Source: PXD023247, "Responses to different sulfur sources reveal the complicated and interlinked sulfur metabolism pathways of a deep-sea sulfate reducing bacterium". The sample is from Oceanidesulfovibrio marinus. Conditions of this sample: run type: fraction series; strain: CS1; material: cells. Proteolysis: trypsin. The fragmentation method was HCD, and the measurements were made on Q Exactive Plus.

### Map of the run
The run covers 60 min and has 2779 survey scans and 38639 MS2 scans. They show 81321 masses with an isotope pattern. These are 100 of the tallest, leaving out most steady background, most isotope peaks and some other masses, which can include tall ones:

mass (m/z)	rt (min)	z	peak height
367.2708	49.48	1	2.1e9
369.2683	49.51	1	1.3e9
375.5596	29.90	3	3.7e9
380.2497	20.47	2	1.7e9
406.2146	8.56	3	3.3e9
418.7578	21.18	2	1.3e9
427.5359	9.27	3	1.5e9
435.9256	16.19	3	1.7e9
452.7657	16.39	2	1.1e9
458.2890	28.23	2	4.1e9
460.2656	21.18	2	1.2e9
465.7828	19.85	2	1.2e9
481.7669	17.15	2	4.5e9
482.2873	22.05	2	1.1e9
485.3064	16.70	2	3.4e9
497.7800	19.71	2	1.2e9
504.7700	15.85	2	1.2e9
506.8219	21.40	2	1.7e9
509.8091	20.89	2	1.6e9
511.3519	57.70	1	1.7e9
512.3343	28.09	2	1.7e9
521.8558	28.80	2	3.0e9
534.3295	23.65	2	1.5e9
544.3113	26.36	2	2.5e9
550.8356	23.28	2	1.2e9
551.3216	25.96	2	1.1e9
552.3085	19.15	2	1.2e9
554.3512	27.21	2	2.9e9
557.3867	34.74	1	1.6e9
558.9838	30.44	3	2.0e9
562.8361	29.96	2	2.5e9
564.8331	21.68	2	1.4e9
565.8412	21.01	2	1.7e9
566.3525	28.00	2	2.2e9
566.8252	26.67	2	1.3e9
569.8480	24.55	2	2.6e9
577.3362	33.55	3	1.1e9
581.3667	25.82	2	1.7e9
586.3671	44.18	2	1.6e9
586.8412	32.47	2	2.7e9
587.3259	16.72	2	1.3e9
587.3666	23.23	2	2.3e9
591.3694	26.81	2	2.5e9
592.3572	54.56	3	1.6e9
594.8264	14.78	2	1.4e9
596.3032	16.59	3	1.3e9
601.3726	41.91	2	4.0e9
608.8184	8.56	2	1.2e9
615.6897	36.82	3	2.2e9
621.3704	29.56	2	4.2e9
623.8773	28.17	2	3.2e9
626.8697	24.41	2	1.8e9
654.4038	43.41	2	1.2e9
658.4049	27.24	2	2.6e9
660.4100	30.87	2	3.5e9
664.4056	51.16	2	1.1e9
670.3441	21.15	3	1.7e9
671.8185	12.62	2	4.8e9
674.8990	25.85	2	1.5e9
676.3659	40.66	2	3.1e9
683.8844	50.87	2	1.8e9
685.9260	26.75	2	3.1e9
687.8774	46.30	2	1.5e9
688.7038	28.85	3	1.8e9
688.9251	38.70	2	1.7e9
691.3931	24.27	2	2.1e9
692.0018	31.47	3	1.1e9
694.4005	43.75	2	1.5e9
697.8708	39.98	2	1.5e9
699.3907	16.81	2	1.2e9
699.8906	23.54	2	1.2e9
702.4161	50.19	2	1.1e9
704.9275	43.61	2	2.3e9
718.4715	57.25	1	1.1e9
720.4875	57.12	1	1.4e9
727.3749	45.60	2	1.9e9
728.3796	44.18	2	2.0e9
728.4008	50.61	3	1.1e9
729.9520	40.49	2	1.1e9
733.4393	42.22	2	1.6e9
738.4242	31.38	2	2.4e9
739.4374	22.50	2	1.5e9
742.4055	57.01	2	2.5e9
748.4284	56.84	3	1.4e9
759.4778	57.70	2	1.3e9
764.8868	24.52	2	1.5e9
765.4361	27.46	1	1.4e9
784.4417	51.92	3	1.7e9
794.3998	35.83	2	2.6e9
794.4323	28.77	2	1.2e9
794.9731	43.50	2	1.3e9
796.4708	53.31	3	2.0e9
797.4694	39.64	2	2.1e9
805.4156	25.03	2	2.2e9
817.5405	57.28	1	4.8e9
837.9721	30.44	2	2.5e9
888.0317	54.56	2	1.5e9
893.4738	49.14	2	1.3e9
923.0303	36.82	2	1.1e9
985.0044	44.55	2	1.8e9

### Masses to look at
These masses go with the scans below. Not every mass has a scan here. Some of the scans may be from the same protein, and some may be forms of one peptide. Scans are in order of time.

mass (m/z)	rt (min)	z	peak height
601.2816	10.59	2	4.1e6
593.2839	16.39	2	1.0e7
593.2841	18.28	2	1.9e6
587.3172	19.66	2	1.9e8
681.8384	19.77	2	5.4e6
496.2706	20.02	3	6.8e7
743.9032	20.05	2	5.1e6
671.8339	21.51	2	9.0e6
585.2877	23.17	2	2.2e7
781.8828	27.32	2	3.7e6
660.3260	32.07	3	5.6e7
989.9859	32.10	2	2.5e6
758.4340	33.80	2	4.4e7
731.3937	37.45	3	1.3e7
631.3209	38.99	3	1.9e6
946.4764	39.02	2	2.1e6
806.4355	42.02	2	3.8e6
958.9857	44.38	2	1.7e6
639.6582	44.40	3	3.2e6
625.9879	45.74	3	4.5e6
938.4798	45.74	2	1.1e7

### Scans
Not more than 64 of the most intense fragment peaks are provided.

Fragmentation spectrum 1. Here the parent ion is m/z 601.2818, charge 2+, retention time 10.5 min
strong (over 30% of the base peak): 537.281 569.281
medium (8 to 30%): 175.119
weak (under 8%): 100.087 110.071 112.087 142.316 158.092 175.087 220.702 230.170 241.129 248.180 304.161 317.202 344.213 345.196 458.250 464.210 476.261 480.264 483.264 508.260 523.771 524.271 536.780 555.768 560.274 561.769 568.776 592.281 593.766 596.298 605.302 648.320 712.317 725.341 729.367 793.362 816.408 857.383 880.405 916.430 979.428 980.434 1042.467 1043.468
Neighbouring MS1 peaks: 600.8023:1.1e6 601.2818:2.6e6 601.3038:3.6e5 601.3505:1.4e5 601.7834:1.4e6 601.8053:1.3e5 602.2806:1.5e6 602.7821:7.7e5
Candidate: (tmt)-DYM(ox)GPAM(ox)R
Conf.: good
Close rivals: none in contention
Ion assignments: 569.281 [parent-CH4SO^2], 175.119 [y1], 480.264 [a2], 230.170 [intact tag], 345.196 [b1], 158.092 [y1-NH3], 816.408 [b6-CH4SO], 317.202 [a1], 793.362 [y7-CH4SO], 648.320 [b4-CH4SO], 712.317 [b4], 880.405 [b6], 112.087 [immonium R-NH3], 508.260 [b2], 483.264 [y5-CH4SO]

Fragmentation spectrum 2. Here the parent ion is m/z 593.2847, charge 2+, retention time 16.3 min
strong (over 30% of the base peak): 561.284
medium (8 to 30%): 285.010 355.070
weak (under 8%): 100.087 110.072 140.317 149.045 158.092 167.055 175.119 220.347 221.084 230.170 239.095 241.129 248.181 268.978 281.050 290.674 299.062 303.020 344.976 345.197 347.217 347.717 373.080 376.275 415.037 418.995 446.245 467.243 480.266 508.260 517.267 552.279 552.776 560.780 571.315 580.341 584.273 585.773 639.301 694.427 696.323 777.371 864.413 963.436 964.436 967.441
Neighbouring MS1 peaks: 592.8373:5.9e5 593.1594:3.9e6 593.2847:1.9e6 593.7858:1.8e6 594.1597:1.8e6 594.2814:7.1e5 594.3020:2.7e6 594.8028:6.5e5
Relative to scan 1, the neutral mass is about 15.99 Da lighter. Shared peaks include scan 1's b1, b2 and y1. Shifted by that mass: that scan's b4 to 696.323, b6 to 864.413.
Candidate: (tmt)-DYMGPAM(ox)R
Conf.: good
Close rivals: none in contention
Ion assignments: 561.284 [parent-CH4SO^2], 175.119 [y1], 230.170 [intact tag], 345.197 [b1], 696.323 [b4], 864.413 [b6], 777.371 [y7-CH4SO], 480.266 [a2], 158.092 [y1-NH3], 508.260 [b2], 639.301 [b3], 584.273 [parent-H2O^2]

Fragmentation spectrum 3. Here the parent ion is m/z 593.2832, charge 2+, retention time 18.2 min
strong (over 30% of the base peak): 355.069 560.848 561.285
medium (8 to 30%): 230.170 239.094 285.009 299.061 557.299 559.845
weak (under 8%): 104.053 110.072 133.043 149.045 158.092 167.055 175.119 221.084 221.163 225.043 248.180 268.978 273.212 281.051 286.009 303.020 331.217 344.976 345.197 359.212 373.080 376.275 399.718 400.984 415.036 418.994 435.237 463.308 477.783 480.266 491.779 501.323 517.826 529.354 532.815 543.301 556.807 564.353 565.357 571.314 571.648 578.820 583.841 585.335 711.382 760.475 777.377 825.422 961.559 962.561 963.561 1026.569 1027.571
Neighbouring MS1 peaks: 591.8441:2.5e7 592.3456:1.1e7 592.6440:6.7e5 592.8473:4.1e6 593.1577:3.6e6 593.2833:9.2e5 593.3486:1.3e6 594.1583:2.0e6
Candidate: (tmt)-DYM(ox)GPAMR
Conf.: fair
Close rivals: (tmt)-DYMGPAM(ox)R, speculative
Ion assignments (top candidate): 561.285 [parent-CH4SO^2], 230.170 [intact tag], 175.119 [y1], 345.197 [b1], 158.092 [y1-NH3], 480.266 [a2], 104.053 [immonium M], 777.377 [y7-CH4SO]

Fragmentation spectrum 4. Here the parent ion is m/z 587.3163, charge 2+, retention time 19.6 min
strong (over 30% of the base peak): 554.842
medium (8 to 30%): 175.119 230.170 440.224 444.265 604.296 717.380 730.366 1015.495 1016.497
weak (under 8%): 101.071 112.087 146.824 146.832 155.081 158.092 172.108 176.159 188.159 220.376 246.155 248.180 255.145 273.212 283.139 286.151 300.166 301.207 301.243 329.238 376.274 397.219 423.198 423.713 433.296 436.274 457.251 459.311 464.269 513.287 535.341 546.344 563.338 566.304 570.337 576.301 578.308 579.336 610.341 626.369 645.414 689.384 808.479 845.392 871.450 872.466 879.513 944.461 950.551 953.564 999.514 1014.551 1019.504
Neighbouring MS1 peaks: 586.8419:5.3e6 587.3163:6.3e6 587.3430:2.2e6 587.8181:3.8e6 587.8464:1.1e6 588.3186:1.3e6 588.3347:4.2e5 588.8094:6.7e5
Candidate: (tmt)-VDC(cam)IPGQR
Conf.: firm
Close rivals: none in contention
Ion assignments: 230.170 [intact tag], 175.119 [y1], 444.265 [b2], 717.380 [b4], 730.366 [y6], 440.224 [y4-NH3], 604.296 [b3], 457.251 [y4], 845.392 [y7], 689.384 [a4], 329.238 [b1], 301.243 [a1], 283.139 [int. PGQ], 578.308 [parent-H2O^2], 423.198 [y7^2], 999.514 [b7], 158.092 [y1-NH3], 112.087 [immonium R-NH3], 871.450 [b6], 570.337 [y5], 576.301 [a3], 286.151 [y2-NH3], 101.071 [immonium Q]

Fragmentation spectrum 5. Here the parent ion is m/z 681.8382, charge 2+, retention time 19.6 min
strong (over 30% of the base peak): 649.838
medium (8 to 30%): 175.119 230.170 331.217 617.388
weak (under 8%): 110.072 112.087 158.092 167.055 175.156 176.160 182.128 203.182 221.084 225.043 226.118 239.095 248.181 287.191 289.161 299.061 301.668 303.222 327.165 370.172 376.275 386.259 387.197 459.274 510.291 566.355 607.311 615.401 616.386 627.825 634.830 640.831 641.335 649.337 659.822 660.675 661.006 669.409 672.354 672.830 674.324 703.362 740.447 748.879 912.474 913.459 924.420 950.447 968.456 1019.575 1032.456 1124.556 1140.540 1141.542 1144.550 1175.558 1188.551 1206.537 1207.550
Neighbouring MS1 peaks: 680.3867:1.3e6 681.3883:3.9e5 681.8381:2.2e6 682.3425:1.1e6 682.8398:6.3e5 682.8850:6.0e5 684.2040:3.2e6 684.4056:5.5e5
Candidate: (tmt)-TPM(ox)QWSPDR
Conf.: firm
Close rivals: none in contention
Ion assignments: 649.838 [parent-CH4SO^2], 175.119 [y1], 331.217 [b1], 230.170 [intact tag], 968.456 [y8-CH4SO], 303.222 [a1], 370.172 [y3-NH3], 1124.556 [b8-CH4SO], 1032.456 [y8], 672.830 [parent-H2O^2], 912.474 [b6-CH4SO], 1188.551 [b8], 112.087 [immonium R-NH3], 387.197 [y3], 703.362 [b4], 158.092 [y1-NH3]

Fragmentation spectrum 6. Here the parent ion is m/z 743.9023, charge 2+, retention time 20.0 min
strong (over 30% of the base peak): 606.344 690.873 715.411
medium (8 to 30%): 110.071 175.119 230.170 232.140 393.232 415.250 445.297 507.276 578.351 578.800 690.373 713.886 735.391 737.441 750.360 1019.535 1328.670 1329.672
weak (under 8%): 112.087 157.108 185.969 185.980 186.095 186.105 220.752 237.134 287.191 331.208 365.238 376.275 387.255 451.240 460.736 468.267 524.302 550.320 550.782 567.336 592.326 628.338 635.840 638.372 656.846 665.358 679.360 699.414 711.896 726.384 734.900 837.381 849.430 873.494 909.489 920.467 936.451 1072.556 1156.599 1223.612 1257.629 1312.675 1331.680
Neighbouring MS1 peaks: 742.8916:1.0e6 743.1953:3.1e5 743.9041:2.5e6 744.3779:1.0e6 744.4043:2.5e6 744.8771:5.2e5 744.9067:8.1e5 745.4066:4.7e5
Candidate: (tmt)-GQYGDVAVHVGR
Conf.: firm
Close rivals: none in contention
Ion assignments: 230.170 [intact tag], 737.441 [y7], 750.360 [b5], 735.391 [parent-NH3^2], 110.071 [immonium H], 175.119 [y1], 578.800 [b9^2], 1019.535 [b8], 232.140 [y2], 415.250 [b2], 920.467 [b7], 734.900 [parent-H2O^2], 287.191 [b1], 468.267 [y4], 1072.556 [y10], 628.338 [b10^2], 909.489 [y9], 331.208 [y3], 638.372 [y6], 656.846 [b11^2], 1312.675 [b11], 849.430 [b6], 157.108 [y1-H2O], 550.320 [a3], 451.240 [y4-NH3], 567.336 [y5], 387.255 [a2], 1156.599 [b9], 112.087 [immonium R-NH3]

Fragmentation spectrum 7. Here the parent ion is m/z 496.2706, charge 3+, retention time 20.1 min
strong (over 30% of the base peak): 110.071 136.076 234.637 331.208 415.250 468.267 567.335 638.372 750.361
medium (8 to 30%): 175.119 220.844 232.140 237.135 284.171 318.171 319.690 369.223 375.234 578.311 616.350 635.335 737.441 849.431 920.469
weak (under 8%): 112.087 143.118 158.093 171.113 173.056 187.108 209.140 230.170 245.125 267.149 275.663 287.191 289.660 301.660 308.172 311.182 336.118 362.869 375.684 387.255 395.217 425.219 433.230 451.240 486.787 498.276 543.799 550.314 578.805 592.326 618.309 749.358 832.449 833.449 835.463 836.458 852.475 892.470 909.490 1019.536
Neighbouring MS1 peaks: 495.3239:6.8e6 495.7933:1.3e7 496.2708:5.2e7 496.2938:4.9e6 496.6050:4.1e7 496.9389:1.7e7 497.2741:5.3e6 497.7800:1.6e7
Same neutral mass as scan 6, in a different charge state and at about the same time. Shared peaks include scan 6's y1, y2, y3, y4, y5, y6, y7 and y9.
Candidate: (tmt)-GQYGDVAVHVGR
Conf.: firm
Close rivals: none in contention
Ion assignments: 750.361 [b5], 468.267 [y4], 234.637 [y4^2], 638.372 [y6], 567.335 [y5], 331.208 [y3], 415.250 [b2], 136.076 [immonium Y], 110.071 [immonium H], 175.119 [y1], 920.469 [b7], 232.140 [y2], 284.171 [y5^2], 849.431 [b6], 319.690 [y6^2], 237.135 [int. VH], 635.335 [b4], 369.223 [y7^2], 578.311 [b3], 737.441 [y7], 230.170 [intact tag], 1019.536 [b8], 143.118 [int. VA-CO], 209.140 [int. VH-CO], 451.240 [y4-NH3], 173.056 [int. GD], 336.118 [int. YGD], 158.093 [y1-NH3], 171.113 [int. VA], 287.191 [b1], 308.172 [int. AVH], 852.475 [y8], 550.314 [a3], 618.309 [b4-NH3], 112.087 [immonium R-NH3], 578.805 [b9^2], 892.470 [y9-NH3], 909.490 [y9], 387.255 [a2]

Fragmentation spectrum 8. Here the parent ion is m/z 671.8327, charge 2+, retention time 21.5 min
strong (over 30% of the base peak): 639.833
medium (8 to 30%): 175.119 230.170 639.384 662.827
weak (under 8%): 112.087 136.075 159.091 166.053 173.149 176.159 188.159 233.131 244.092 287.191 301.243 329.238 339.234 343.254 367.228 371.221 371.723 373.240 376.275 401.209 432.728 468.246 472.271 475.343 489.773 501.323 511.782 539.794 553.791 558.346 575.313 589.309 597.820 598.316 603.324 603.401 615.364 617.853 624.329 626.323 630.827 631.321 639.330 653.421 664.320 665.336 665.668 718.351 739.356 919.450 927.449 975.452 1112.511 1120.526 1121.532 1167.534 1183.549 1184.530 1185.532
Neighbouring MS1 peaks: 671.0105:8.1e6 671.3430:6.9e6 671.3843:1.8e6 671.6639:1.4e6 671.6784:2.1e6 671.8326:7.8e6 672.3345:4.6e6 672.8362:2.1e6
Candidate: unassigned

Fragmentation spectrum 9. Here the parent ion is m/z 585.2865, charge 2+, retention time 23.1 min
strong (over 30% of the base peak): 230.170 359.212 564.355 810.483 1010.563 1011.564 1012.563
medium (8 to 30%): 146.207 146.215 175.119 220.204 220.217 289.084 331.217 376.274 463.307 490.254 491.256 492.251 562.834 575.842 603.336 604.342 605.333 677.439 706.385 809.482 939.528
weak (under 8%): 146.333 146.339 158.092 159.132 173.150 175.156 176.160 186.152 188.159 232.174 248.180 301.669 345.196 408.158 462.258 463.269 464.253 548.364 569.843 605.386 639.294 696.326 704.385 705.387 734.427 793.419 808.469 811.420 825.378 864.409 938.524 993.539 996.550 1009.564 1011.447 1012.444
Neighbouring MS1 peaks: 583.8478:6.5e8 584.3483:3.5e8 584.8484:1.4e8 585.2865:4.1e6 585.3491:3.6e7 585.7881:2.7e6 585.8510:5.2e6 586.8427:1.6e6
Against scan 2, this peptide measures about 16.00 Da lighter. Shared peaks include that scan's b1, b3, b4, b6 and y1.
Candidate: (tmt)-DYMGPAMR
Conf.: good
Close rivals: none in contention
Ion assignments: 230.170 [intact tag], 490.254 [b2-H2O], 175.119 [y1], 864.409 [b6], 696.326 [b4], 158.092 [y1-NH3], 345.196 [b1], 639.294 [b3], 825.378 [y7]

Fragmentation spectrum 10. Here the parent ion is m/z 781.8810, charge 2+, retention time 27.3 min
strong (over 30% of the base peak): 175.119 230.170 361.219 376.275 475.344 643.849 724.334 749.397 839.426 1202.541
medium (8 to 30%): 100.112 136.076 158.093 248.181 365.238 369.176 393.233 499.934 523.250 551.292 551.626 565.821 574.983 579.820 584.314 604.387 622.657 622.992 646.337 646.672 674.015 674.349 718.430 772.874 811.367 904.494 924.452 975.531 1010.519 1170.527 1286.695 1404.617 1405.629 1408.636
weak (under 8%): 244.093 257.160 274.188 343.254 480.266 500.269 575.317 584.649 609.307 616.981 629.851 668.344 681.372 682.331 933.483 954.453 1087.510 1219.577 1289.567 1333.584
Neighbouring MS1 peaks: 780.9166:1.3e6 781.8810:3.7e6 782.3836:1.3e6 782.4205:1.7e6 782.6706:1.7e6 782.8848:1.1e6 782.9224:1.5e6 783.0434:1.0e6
Candidate: (tmt)-YSEDSIYDSVR
Conf.: firm
Close rivals: none in contention
Ion assignments: 361.219 [y3], 230.170 [intact tag], 175.119 [y1], 724.334 [b4], 839.426 [y7], 1202.541 [b8], 393.233 [b1], 924.452 [b6], 772.874 [parent-H2O^2], 136.076 [immonium Y], 1170.527 [y10], 811.367 [b5], 365.238 [a1], 158.093 [y1-NH3], 480.266 [b2], 609.307 [b3], 257.160 [y2-NH3], 954.453 [y8], 274.188 [y2], 1087.510 [b7], 1289.567 [b9]

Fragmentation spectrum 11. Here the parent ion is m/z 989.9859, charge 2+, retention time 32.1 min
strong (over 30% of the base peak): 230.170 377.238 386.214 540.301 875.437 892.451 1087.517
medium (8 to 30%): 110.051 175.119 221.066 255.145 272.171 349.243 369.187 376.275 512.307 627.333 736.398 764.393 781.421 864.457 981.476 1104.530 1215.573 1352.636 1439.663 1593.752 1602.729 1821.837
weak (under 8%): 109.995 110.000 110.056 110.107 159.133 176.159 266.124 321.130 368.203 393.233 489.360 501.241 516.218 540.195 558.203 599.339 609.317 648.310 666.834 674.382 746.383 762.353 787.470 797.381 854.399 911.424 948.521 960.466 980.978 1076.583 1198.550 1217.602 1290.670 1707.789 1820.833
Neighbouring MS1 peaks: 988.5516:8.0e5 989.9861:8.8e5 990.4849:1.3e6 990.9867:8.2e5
Candidate: (tmt)-FYSHQPDLNFDNPR
Conf.: firm
Close rivals: none in contention
Ion assignments: 386.214 [y3], 1087.517 [y9], 892.451 [b5], 875.437 [y7], 230.170 [intact tag], 377.238 [b1], 540.301 [b2], 272.171 [y2], 764.393 [b4], 627.333 [b3], 1104.530 [b7], 981.476 [parent-NH3^2], 1593.752 [b11], 175.119 [y1], 349.243 [a1], 1352.636 [y11], 369.187 [y3-NH3], 255.145 [y2-NH3], 864.457 [a5], 1439.663 [y12], 1215.573 [y10], 512.307 [a2], 736.398 [a4], 1602.729 [y13], 1198.550 [y10-NH3], 980.978 [parent-H2O^2], 854.399 [b12^2], 762.353 [y6], 1707.789 [b12], 746.383 [b4-H2O], 501.241 [y4], 599.339 [a3], 266.124 [int. HQ], 797.381 [b11^2], 368.203 [y3-H2O], 516.218 [int. YSHQ], 648.310 [y5]

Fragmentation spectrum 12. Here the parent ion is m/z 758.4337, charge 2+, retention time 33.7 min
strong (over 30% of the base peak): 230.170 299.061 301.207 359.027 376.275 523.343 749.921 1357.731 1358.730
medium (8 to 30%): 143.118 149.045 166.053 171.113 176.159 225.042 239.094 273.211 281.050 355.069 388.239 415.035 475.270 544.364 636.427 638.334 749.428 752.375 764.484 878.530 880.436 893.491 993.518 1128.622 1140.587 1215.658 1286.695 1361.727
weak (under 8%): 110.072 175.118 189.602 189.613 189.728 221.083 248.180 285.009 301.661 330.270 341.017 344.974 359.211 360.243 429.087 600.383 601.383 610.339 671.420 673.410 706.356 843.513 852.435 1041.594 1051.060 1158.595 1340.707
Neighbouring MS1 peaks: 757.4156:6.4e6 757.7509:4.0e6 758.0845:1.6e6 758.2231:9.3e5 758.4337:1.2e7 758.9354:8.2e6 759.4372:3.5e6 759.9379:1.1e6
Candidate: (tmt)-ASSYNQIFK(tmt)
Conf.: firm
Close rivals: none in contention
Ion assignments: 230.170 [intact tag], 376.275 [y1], 523.343 [y2], 749.921 [parent-NH3^2], 301.207 [b1], 880.436 [b6], 993.518 [b7], 749.428 [parent-H2O^2], 636.427 [y3], 878.530 [y5], 475.270 [b3], 388.239 [b2], 1215.658 [y8], 273.211 [a1], 752.375 [b5], 1140.587 [b8], 638.334 [b4], 764.484 [y4], 1128.622 [y7], 1041.594 [y6], 610.339 [a4], 852.435 [a6], 360.243 [a2]

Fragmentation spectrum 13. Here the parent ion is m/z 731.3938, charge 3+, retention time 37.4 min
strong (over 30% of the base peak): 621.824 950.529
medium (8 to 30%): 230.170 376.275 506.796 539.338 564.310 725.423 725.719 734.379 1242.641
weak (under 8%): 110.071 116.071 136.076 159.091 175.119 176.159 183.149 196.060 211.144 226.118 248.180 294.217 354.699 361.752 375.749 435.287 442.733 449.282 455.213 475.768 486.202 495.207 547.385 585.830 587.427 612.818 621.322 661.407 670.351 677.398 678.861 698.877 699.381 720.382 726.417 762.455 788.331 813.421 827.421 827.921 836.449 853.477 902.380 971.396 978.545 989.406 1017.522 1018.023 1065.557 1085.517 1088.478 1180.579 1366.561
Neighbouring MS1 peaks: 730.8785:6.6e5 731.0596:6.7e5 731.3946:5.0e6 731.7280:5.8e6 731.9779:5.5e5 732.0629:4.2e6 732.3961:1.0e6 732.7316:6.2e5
Candidate: (tmt)-K(tmt)YFDDDPQWYK(tmt)
Conf.: firm
Close rivals: none in contention
Ion assignments: 621.824 [b6^2], 950.529 [y5], 564.310 [b5^2], 539.338 [y2], 376.275 [y1], 506.796 [b4^2], 725.423 [y3], 734.379 [b8^2], 230.170 [intact tag], 725.719 [parent-NH3^3], 1242.641 [b6], 136.076 [immonium Y], 226.118 [int. PQ], 159.091 [immonium W], 475.768 [y5^2], 1065.557 [y6], 670.351 [b7^2], 612.818 [b6-H2O^2], 853.477 [y4], 294.217 [b1^2], 449.282 [b3^2], 827.921 [b9^2 M+1], 836.449 [y4-NH3], 1180.579 [y7], 354.699 [y3-NH3^2], 375.749 [b2^2], 827.421 [b9^2], 587.427 [b1]

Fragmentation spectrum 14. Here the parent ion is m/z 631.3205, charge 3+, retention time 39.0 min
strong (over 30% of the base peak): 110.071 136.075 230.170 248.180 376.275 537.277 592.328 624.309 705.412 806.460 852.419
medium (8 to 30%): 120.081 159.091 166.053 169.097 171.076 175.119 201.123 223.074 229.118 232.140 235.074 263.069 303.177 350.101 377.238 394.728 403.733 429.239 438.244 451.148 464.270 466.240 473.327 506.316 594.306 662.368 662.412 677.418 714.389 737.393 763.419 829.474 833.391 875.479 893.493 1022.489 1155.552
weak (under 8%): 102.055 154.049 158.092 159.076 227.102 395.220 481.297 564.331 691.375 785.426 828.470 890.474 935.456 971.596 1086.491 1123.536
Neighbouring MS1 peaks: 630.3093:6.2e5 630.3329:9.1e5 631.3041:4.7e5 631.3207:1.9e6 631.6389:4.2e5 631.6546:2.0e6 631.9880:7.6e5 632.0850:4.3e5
Candidate: (tmt)-FSQITSM(ox)DLSAYAGR
Conf.: firm
Close rivals: none in contention
Ion assignments: 624.309 [y6], 592.328 [b3], 136.075 [immonium Y], 705.412 [b4], 537.277 [y5], 230.170 [intact tag], 852.419 [y8], 806.460 [b5], 350.101 [int. SM(ox)D], 175.119 [y1], 737.393 [y7], 466.240 [y4], 120.081 [immonium F], 263.069 [int. M(ox)D], 303.177 [y3], 235.074 [int. SM(ox)], 1022.489 [y10-CH4SO], 232.140 [y2], 451.148 [int. TSM(ox)D], 201.123 [int. LS], 464.270 [b2], 893.493 [b6], 229.118 [int. DL], 677.418 [a4], 875.479 [b6-H2O], 1155.552 [b8], 377.238 [b1], 564.331 [a3], 1123.536 [y11-CH4SO], 158.092 [y1-NH3], 1086.491 [y10], 935.456 [y9-CH4SO], 159.076 [int. SA]

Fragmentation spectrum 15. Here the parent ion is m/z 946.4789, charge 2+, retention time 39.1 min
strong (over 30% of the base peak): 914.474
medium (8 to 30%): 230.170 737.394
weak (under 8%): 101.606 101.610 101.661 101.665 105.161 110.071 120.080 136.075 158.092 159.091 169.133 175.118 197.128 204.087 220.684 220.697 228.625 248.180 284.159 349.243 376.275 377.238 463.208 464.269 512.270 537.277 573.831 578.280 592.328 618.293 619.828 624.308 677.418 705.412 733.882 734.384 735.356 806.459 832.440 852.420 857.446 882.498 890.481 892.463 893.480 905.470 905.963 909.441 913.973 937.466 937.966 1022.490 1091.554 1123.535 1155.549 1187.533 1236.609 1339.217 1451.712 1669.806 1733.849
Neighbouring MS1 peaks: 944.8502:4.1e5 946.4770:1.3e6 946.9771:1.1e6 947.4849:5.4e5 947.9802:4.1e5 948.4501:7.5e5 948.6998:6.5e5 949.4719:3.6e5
Same neutral mass as scan 14, at another charge and at about the same time. Shared peaks include scan 14's b4, b5, b8, y1, y5, y6, y7 and y8.
Candidate: (tmt)-FSQITSM(ox)DLSAYAGR
Conf.: firm
Close rivals: none in contention
Ion assignments: 914.474 [parent-CH4SO^2], 230.170 [intact tag], 737.394 [y7], 377.238 [b1], 592.328 [b3], 175.118 [y1], 1091.554 [b8-CH4SO], 705.412 [b4], 937.966 [parent-NH3^2], 349.243 [a1], 1451.712 [y14-CH4SO], 1123.535 [y11-CH4SO], 136.075 [immonium Y], 937.466 [parent-H2O^2], 464.269 [b2], 1155.549 [b8], 677.418 [a4], 806.459 [b5], 624.308 [y6], 1187.533 [y11], 158.092 [y1-NH3], 120.080 [immonium F], 1022.490 [y10-CH4SO], 537.277 [y5], 852.420 [y8]

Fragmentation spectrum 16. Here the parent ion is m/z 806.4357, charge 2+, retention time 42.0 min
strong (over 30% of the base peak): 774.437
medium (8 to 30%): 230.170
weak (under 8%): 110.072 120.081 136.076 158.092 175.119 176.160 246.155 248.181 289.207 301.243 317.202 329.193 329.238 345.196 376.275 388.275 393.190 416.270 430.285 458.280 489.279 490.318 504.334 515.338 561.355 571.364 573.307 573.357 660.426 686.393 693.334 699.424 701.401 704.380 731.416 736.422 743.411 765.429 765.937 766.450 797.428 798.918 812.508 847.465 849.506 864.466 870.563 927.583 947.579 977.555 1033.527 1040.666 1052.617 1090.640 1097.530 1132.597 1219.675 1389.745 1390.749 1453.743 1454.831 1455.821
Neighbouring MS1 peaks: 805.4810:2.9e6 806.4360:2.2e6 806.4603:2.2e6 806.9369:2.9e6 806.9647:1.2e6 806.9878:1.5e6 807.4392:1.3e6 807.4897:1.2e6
Candidate: (tmt)-SVVGEYILEM(ox)AR
Conf.: firm
Close rivals: none in contention
Ion assignments: 774.437 [parent-CH4SO^2], 230.170 [intact tag], 175.119 [y1], 416.270 [b2], 317.202 [b1], 515.338 [b3], 977.555 [b7], 864.466 [b6], 701.401 [b5], 329.193 [y3-CH4SO], 136.076 [immonium Y], 1090.640 [b8], 1033.527 [y9-CH4SO], 388.275 [a2], 797.428 [parent-H2O^2], 1132.597 [y10-CH4SO], 1219.675 [b9], 246.155 [y2], 393.190 [y3], 1097.530 [y9], 847.465 [y7-CH4SO], 158.092 [y1-NH3], 289.207 [a1]
Likely co-fragmented peptide: (tmt)-VEDLGPIVGGAK(tmt) (2+, m/z 806.99): 376.275 [y1], 458.280 [b2], 504.334 [y3], 561.355 [y4], 573.307 [b3], 660.426 [y5], 686.393 [b4], 743.411 [b5], 870.563 [y7], 927.583 [y8], 1040.666 [y9], 1052.617 [b8]

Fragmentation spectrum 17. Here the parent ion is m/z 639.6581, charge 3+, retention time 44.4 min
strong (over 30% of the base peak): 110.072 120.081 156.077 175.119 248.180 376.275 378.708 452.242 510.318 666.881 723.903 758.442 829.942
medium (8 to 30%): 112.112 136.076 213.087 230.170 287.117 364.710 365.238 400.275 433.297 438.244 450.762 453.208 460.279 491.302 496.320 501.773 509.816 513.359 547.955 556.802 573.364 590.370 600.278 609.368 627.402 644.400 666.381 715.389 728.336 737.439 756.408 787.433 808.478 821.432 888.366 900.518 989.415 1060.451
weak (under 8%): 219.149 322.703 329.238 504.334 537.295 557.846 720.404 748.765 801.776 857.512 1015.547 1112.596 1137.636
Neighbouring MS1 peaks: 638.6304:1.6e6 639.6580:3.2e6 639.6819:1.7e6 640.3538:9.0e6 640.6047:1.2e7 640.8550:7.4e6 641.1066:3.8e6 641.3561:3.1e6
Candidate: (tmt)-VMLANVATC(cam)QFYDR
Conf.: firm
Close rivals: none in contention
Ion assignments: 758.442 [b5], 120.081 [immonium F], 175.119 [y1], 230.170 [intact tag], 573.364 [b3], 644.400 [b4], 989.415 [y7], 1060.451 [y8], 600.278 [y4], 888.366 [y6], 460.279 [b2], 136.076 [immonium Y], 728.336 [y5], 453.208 [y3], 857.512 [b6], 329.238 [b1]

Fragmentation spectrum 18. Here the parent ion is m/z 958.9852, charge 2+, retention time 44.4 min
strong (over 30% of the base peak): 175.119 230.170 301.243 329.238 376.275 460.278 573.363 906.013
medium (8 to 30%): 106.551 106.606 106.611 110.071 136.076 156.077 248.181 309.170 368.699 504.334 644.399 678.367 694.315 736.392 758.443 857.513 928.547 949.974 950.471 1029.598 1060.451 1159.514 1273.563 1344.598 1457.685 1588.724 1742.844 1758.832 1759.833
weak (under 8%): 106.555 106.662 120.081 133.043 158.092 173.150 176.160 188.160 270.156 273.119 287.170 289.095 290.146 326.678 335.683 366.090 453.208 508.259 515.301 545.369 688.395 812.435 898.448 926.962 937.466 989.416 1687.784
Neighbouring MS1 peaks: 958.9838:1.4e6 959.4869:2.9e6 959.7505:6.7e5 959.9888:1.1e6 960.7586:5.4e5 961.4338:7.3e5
Same neutral mass as scan 17, in a different charge state and at about the same time. Shared peaks include that scan's b3, b4, b5, b6, y1, y3, y7 and y8.
Candidate: (tmt)-VMLANVATC(cam)QFYDR
Conf.: firm
Close rivals: none in contention
Ion assignments: 175.119 [y1], 230.170 [intact tag], 329.238 [b1], 460.278 [b2], 301.243 [a1], 573.363 [b3], 644.399 [b4], 950.471 [parent-NH3^2], 1588.724 [y13], 857.513 [b6], 758.443 [b5], 1344.598 [y11], 1060.451 [y8], 1273.563 [y10], 928.547 [b7], 1457.685 [y12], 1742.844 [b13], 136.076 [immonium Y], 949.974 [parent-H2O^2], 1029.598 [b8], 1159.514 [y9], 545.369 [a3], 989.416 [y7], 120.081 [immonium F], 290.146 [y2], 158.092 [y1-NH3], 273.119 [y2-NH3], 453.208 [y3], 289.095 [int. C(cam)Q], 133.043 [immonium C(cam)]

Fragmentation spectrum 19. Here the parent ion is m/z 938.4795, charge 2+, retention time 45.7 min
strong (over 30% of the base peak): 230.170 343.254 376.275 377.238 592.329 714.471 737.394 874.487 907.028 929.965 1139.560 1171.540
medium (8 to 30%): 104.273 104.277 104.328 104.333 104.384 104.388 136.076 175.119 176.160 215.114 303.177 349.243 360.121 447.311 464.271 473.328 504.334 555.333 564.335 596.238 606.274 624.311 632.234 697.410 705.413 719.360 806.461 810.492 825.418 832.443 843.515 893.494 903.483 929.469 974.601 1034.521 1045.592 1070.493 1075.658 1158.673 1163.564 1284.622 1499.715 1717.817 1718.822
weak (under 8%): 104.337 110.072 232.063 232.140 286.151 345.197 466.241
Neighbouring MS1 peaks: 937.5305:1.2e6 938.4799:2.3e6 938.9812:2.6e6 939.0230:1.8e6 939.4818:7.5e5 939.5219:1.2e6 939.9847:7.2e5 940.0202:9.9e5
Compared with scan 14, this peptide measures about 16.00 Da lighter. Shared peaks include scan 14's b5, b6, y1, y2, y3, y4, y6 and y7. Moved by the same mass: that scan's b8 to 1139.560, y10 to 1070.493.
Candidate: (tmt)-FSQITSMDLSAYAGR
Conf.: firm
Close rivals: none in contention
Ion assignments: 230.170 [intact tag], 737.394 [y7], 377.238 [b1], 1139.560 [b8], 592.329 [b3], 929.965 [parent-NH3^2], 1171.540 [y11], 705.413 [b4], 175.119 [y1], 929.469 [parent-H2O^2], 1499.715 [y14], 349.243 [a1], 464.271 [b2], 806.461 [b5], 136.076 [immonium Y], 1070.493 [y10], 1284.622 [y12], 564.335 [a3], 624.311 [y6], 303.177 [y3], 893.494 [b6], 215.114 [y2-NH3], 232.140 [y2], 286.151 [y3-NH3], 466.241 [y4]

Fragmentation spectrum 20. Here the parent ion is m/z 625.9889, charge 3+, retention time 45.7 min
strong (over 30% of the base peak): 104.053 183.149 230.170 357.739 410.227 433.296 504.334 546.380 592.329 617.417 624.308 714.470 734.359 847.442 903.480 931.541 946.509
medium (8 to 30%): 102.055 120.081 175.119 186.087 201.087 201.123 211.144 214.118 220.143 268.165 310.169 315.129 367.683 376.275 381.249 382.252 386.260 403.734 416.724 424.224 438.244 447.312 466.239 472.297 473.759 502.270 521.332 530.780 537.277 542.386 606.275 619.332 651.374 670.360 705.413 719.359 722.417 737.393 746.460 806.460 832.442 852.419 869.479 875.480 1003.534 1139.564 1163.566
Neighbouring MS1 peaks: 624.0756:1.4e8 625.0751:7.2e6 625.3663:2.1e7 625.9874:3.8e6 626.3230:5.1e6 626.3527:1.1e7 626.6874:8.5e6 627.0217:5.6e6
The same neutral mass as scan 19, at another charge and at about the same time. The peaks in common include scan 19's b3, b4, b5, b8, y1, y4, y6 and y7.
Candidate: (tmt)-FSQITSMDLSAYAGR
Conf.: firm
Close rivals: none in contention
Ion assignments: 230.170 [intact tag], 592.329 [b3], 624.308 [y6], 104.053 [immonium M], 705.413 [b4], 537.277 [y5], 852.419 [y8], 466.239 [y4], 737.393 [y7], 875.480 [b6-H2O], 806.460 [b5], 175.119 [y1], 1139.564 [b8], 120.081 [immonium F]
Likely co-fragmented peptide: (tmt)-ELM(ox)DIVGGAEALK(tmt)G (3+, m/z 626.35): 433.296 [y2], 472.297 [b2], 546.380 [y3], 617.417 [y4], 619.332 [b3], 734.359 [b4], 746.460 [y5], 847.442 [b5], 931.541 [y8], 946.509 [b6], 1003.534 [b7]

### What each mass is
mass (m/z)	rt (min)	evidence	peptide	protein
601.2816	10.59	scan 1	(tmt)-DYM(ox)GPAM(ox)R	treS
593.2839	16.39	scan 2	(tmt)-DYMGPAM(ox)R	treS
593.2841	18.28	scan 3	(tmt)-DYM(ox)GPAMR (site uncertain)	treS
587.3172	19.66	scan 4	(tmt)-VDC(cam)IPGQR	Putative sulfate exporter family transporter (A0A6P1ZIS2)
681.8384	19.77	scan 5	(tmt)-TPM(ox)QWSPDR	treS
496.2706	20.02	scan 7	(tmt)-GQYGDVAVHVGR	treS
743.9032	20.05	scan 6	(tmt)-GQYGDVAVHVGR	treS
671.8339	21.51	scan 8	not assigned	-
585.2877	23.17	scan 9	(tmt)-DYMGPAMR	treS
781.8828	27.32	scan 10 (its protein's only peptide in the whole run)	(tmt)-YSEDSIYDSVR	phnD (rests on one peptide)
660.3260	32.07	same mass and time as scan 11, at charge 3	(tmt)-FYSHQPDLNFDNPR	treS
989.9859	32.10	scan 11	(tmt)-FYSHQPDLNFDNPR	treS
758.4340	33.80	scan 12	(tmt)-ASSYNQIFK(tmt)	Putative sulfate exporter family transporter (A0A6P1ZIS2)
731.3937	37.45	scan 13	(tmt)-K(tmt)YFDDDPQWYK(tmt)	treS
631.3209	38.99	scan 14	(tmt)-FSQITSM(ox)DLSAYAGR	treS
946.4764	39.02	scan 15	(tmt)-FSQITSM(ox)DLSAYAGR	treS
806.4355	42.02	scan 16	(tmt)-SVVGEYILEM(ox)AR	treS
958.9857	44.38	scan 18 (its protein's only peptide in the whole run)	(tmt)-VMLANVATC(cam)QFYDR	histidine kinase (A0A6P1ZMP9) (rests on one peptide)
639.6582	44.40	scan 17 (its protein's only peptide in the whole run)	(tmt)-VMLANVATC(cam)QFYDR	histidine kinase (A0A6P1ZMP9) (rests on one peptide)
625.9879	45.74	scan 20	(tmt)-FSQITSMDLSAYAGR	treS
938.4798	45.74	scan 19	(tmt)-FSQITSMDLSAYAGR	treS

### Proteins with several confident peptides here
- Scans 1, 2, 3, 5, 6, 7, 9, 11, 13, 14, 15, 16, 19 and 20: 7 peptides of maltose alpha-D-glucosyltransferase (treS, A0A6P1ZK20). These scans cover residues 6-16, 174-187, 402-410, 502-516, 572-579, 699-710 and 852-863 of its 1110 residues.
- Scans 4 and 12: 2 peptides of Putative sulfate exporter family transporter (DQK91_12760, A0A6P1ZIS2). These scans cover residues 168-176 and 433-440 of its 556 residues.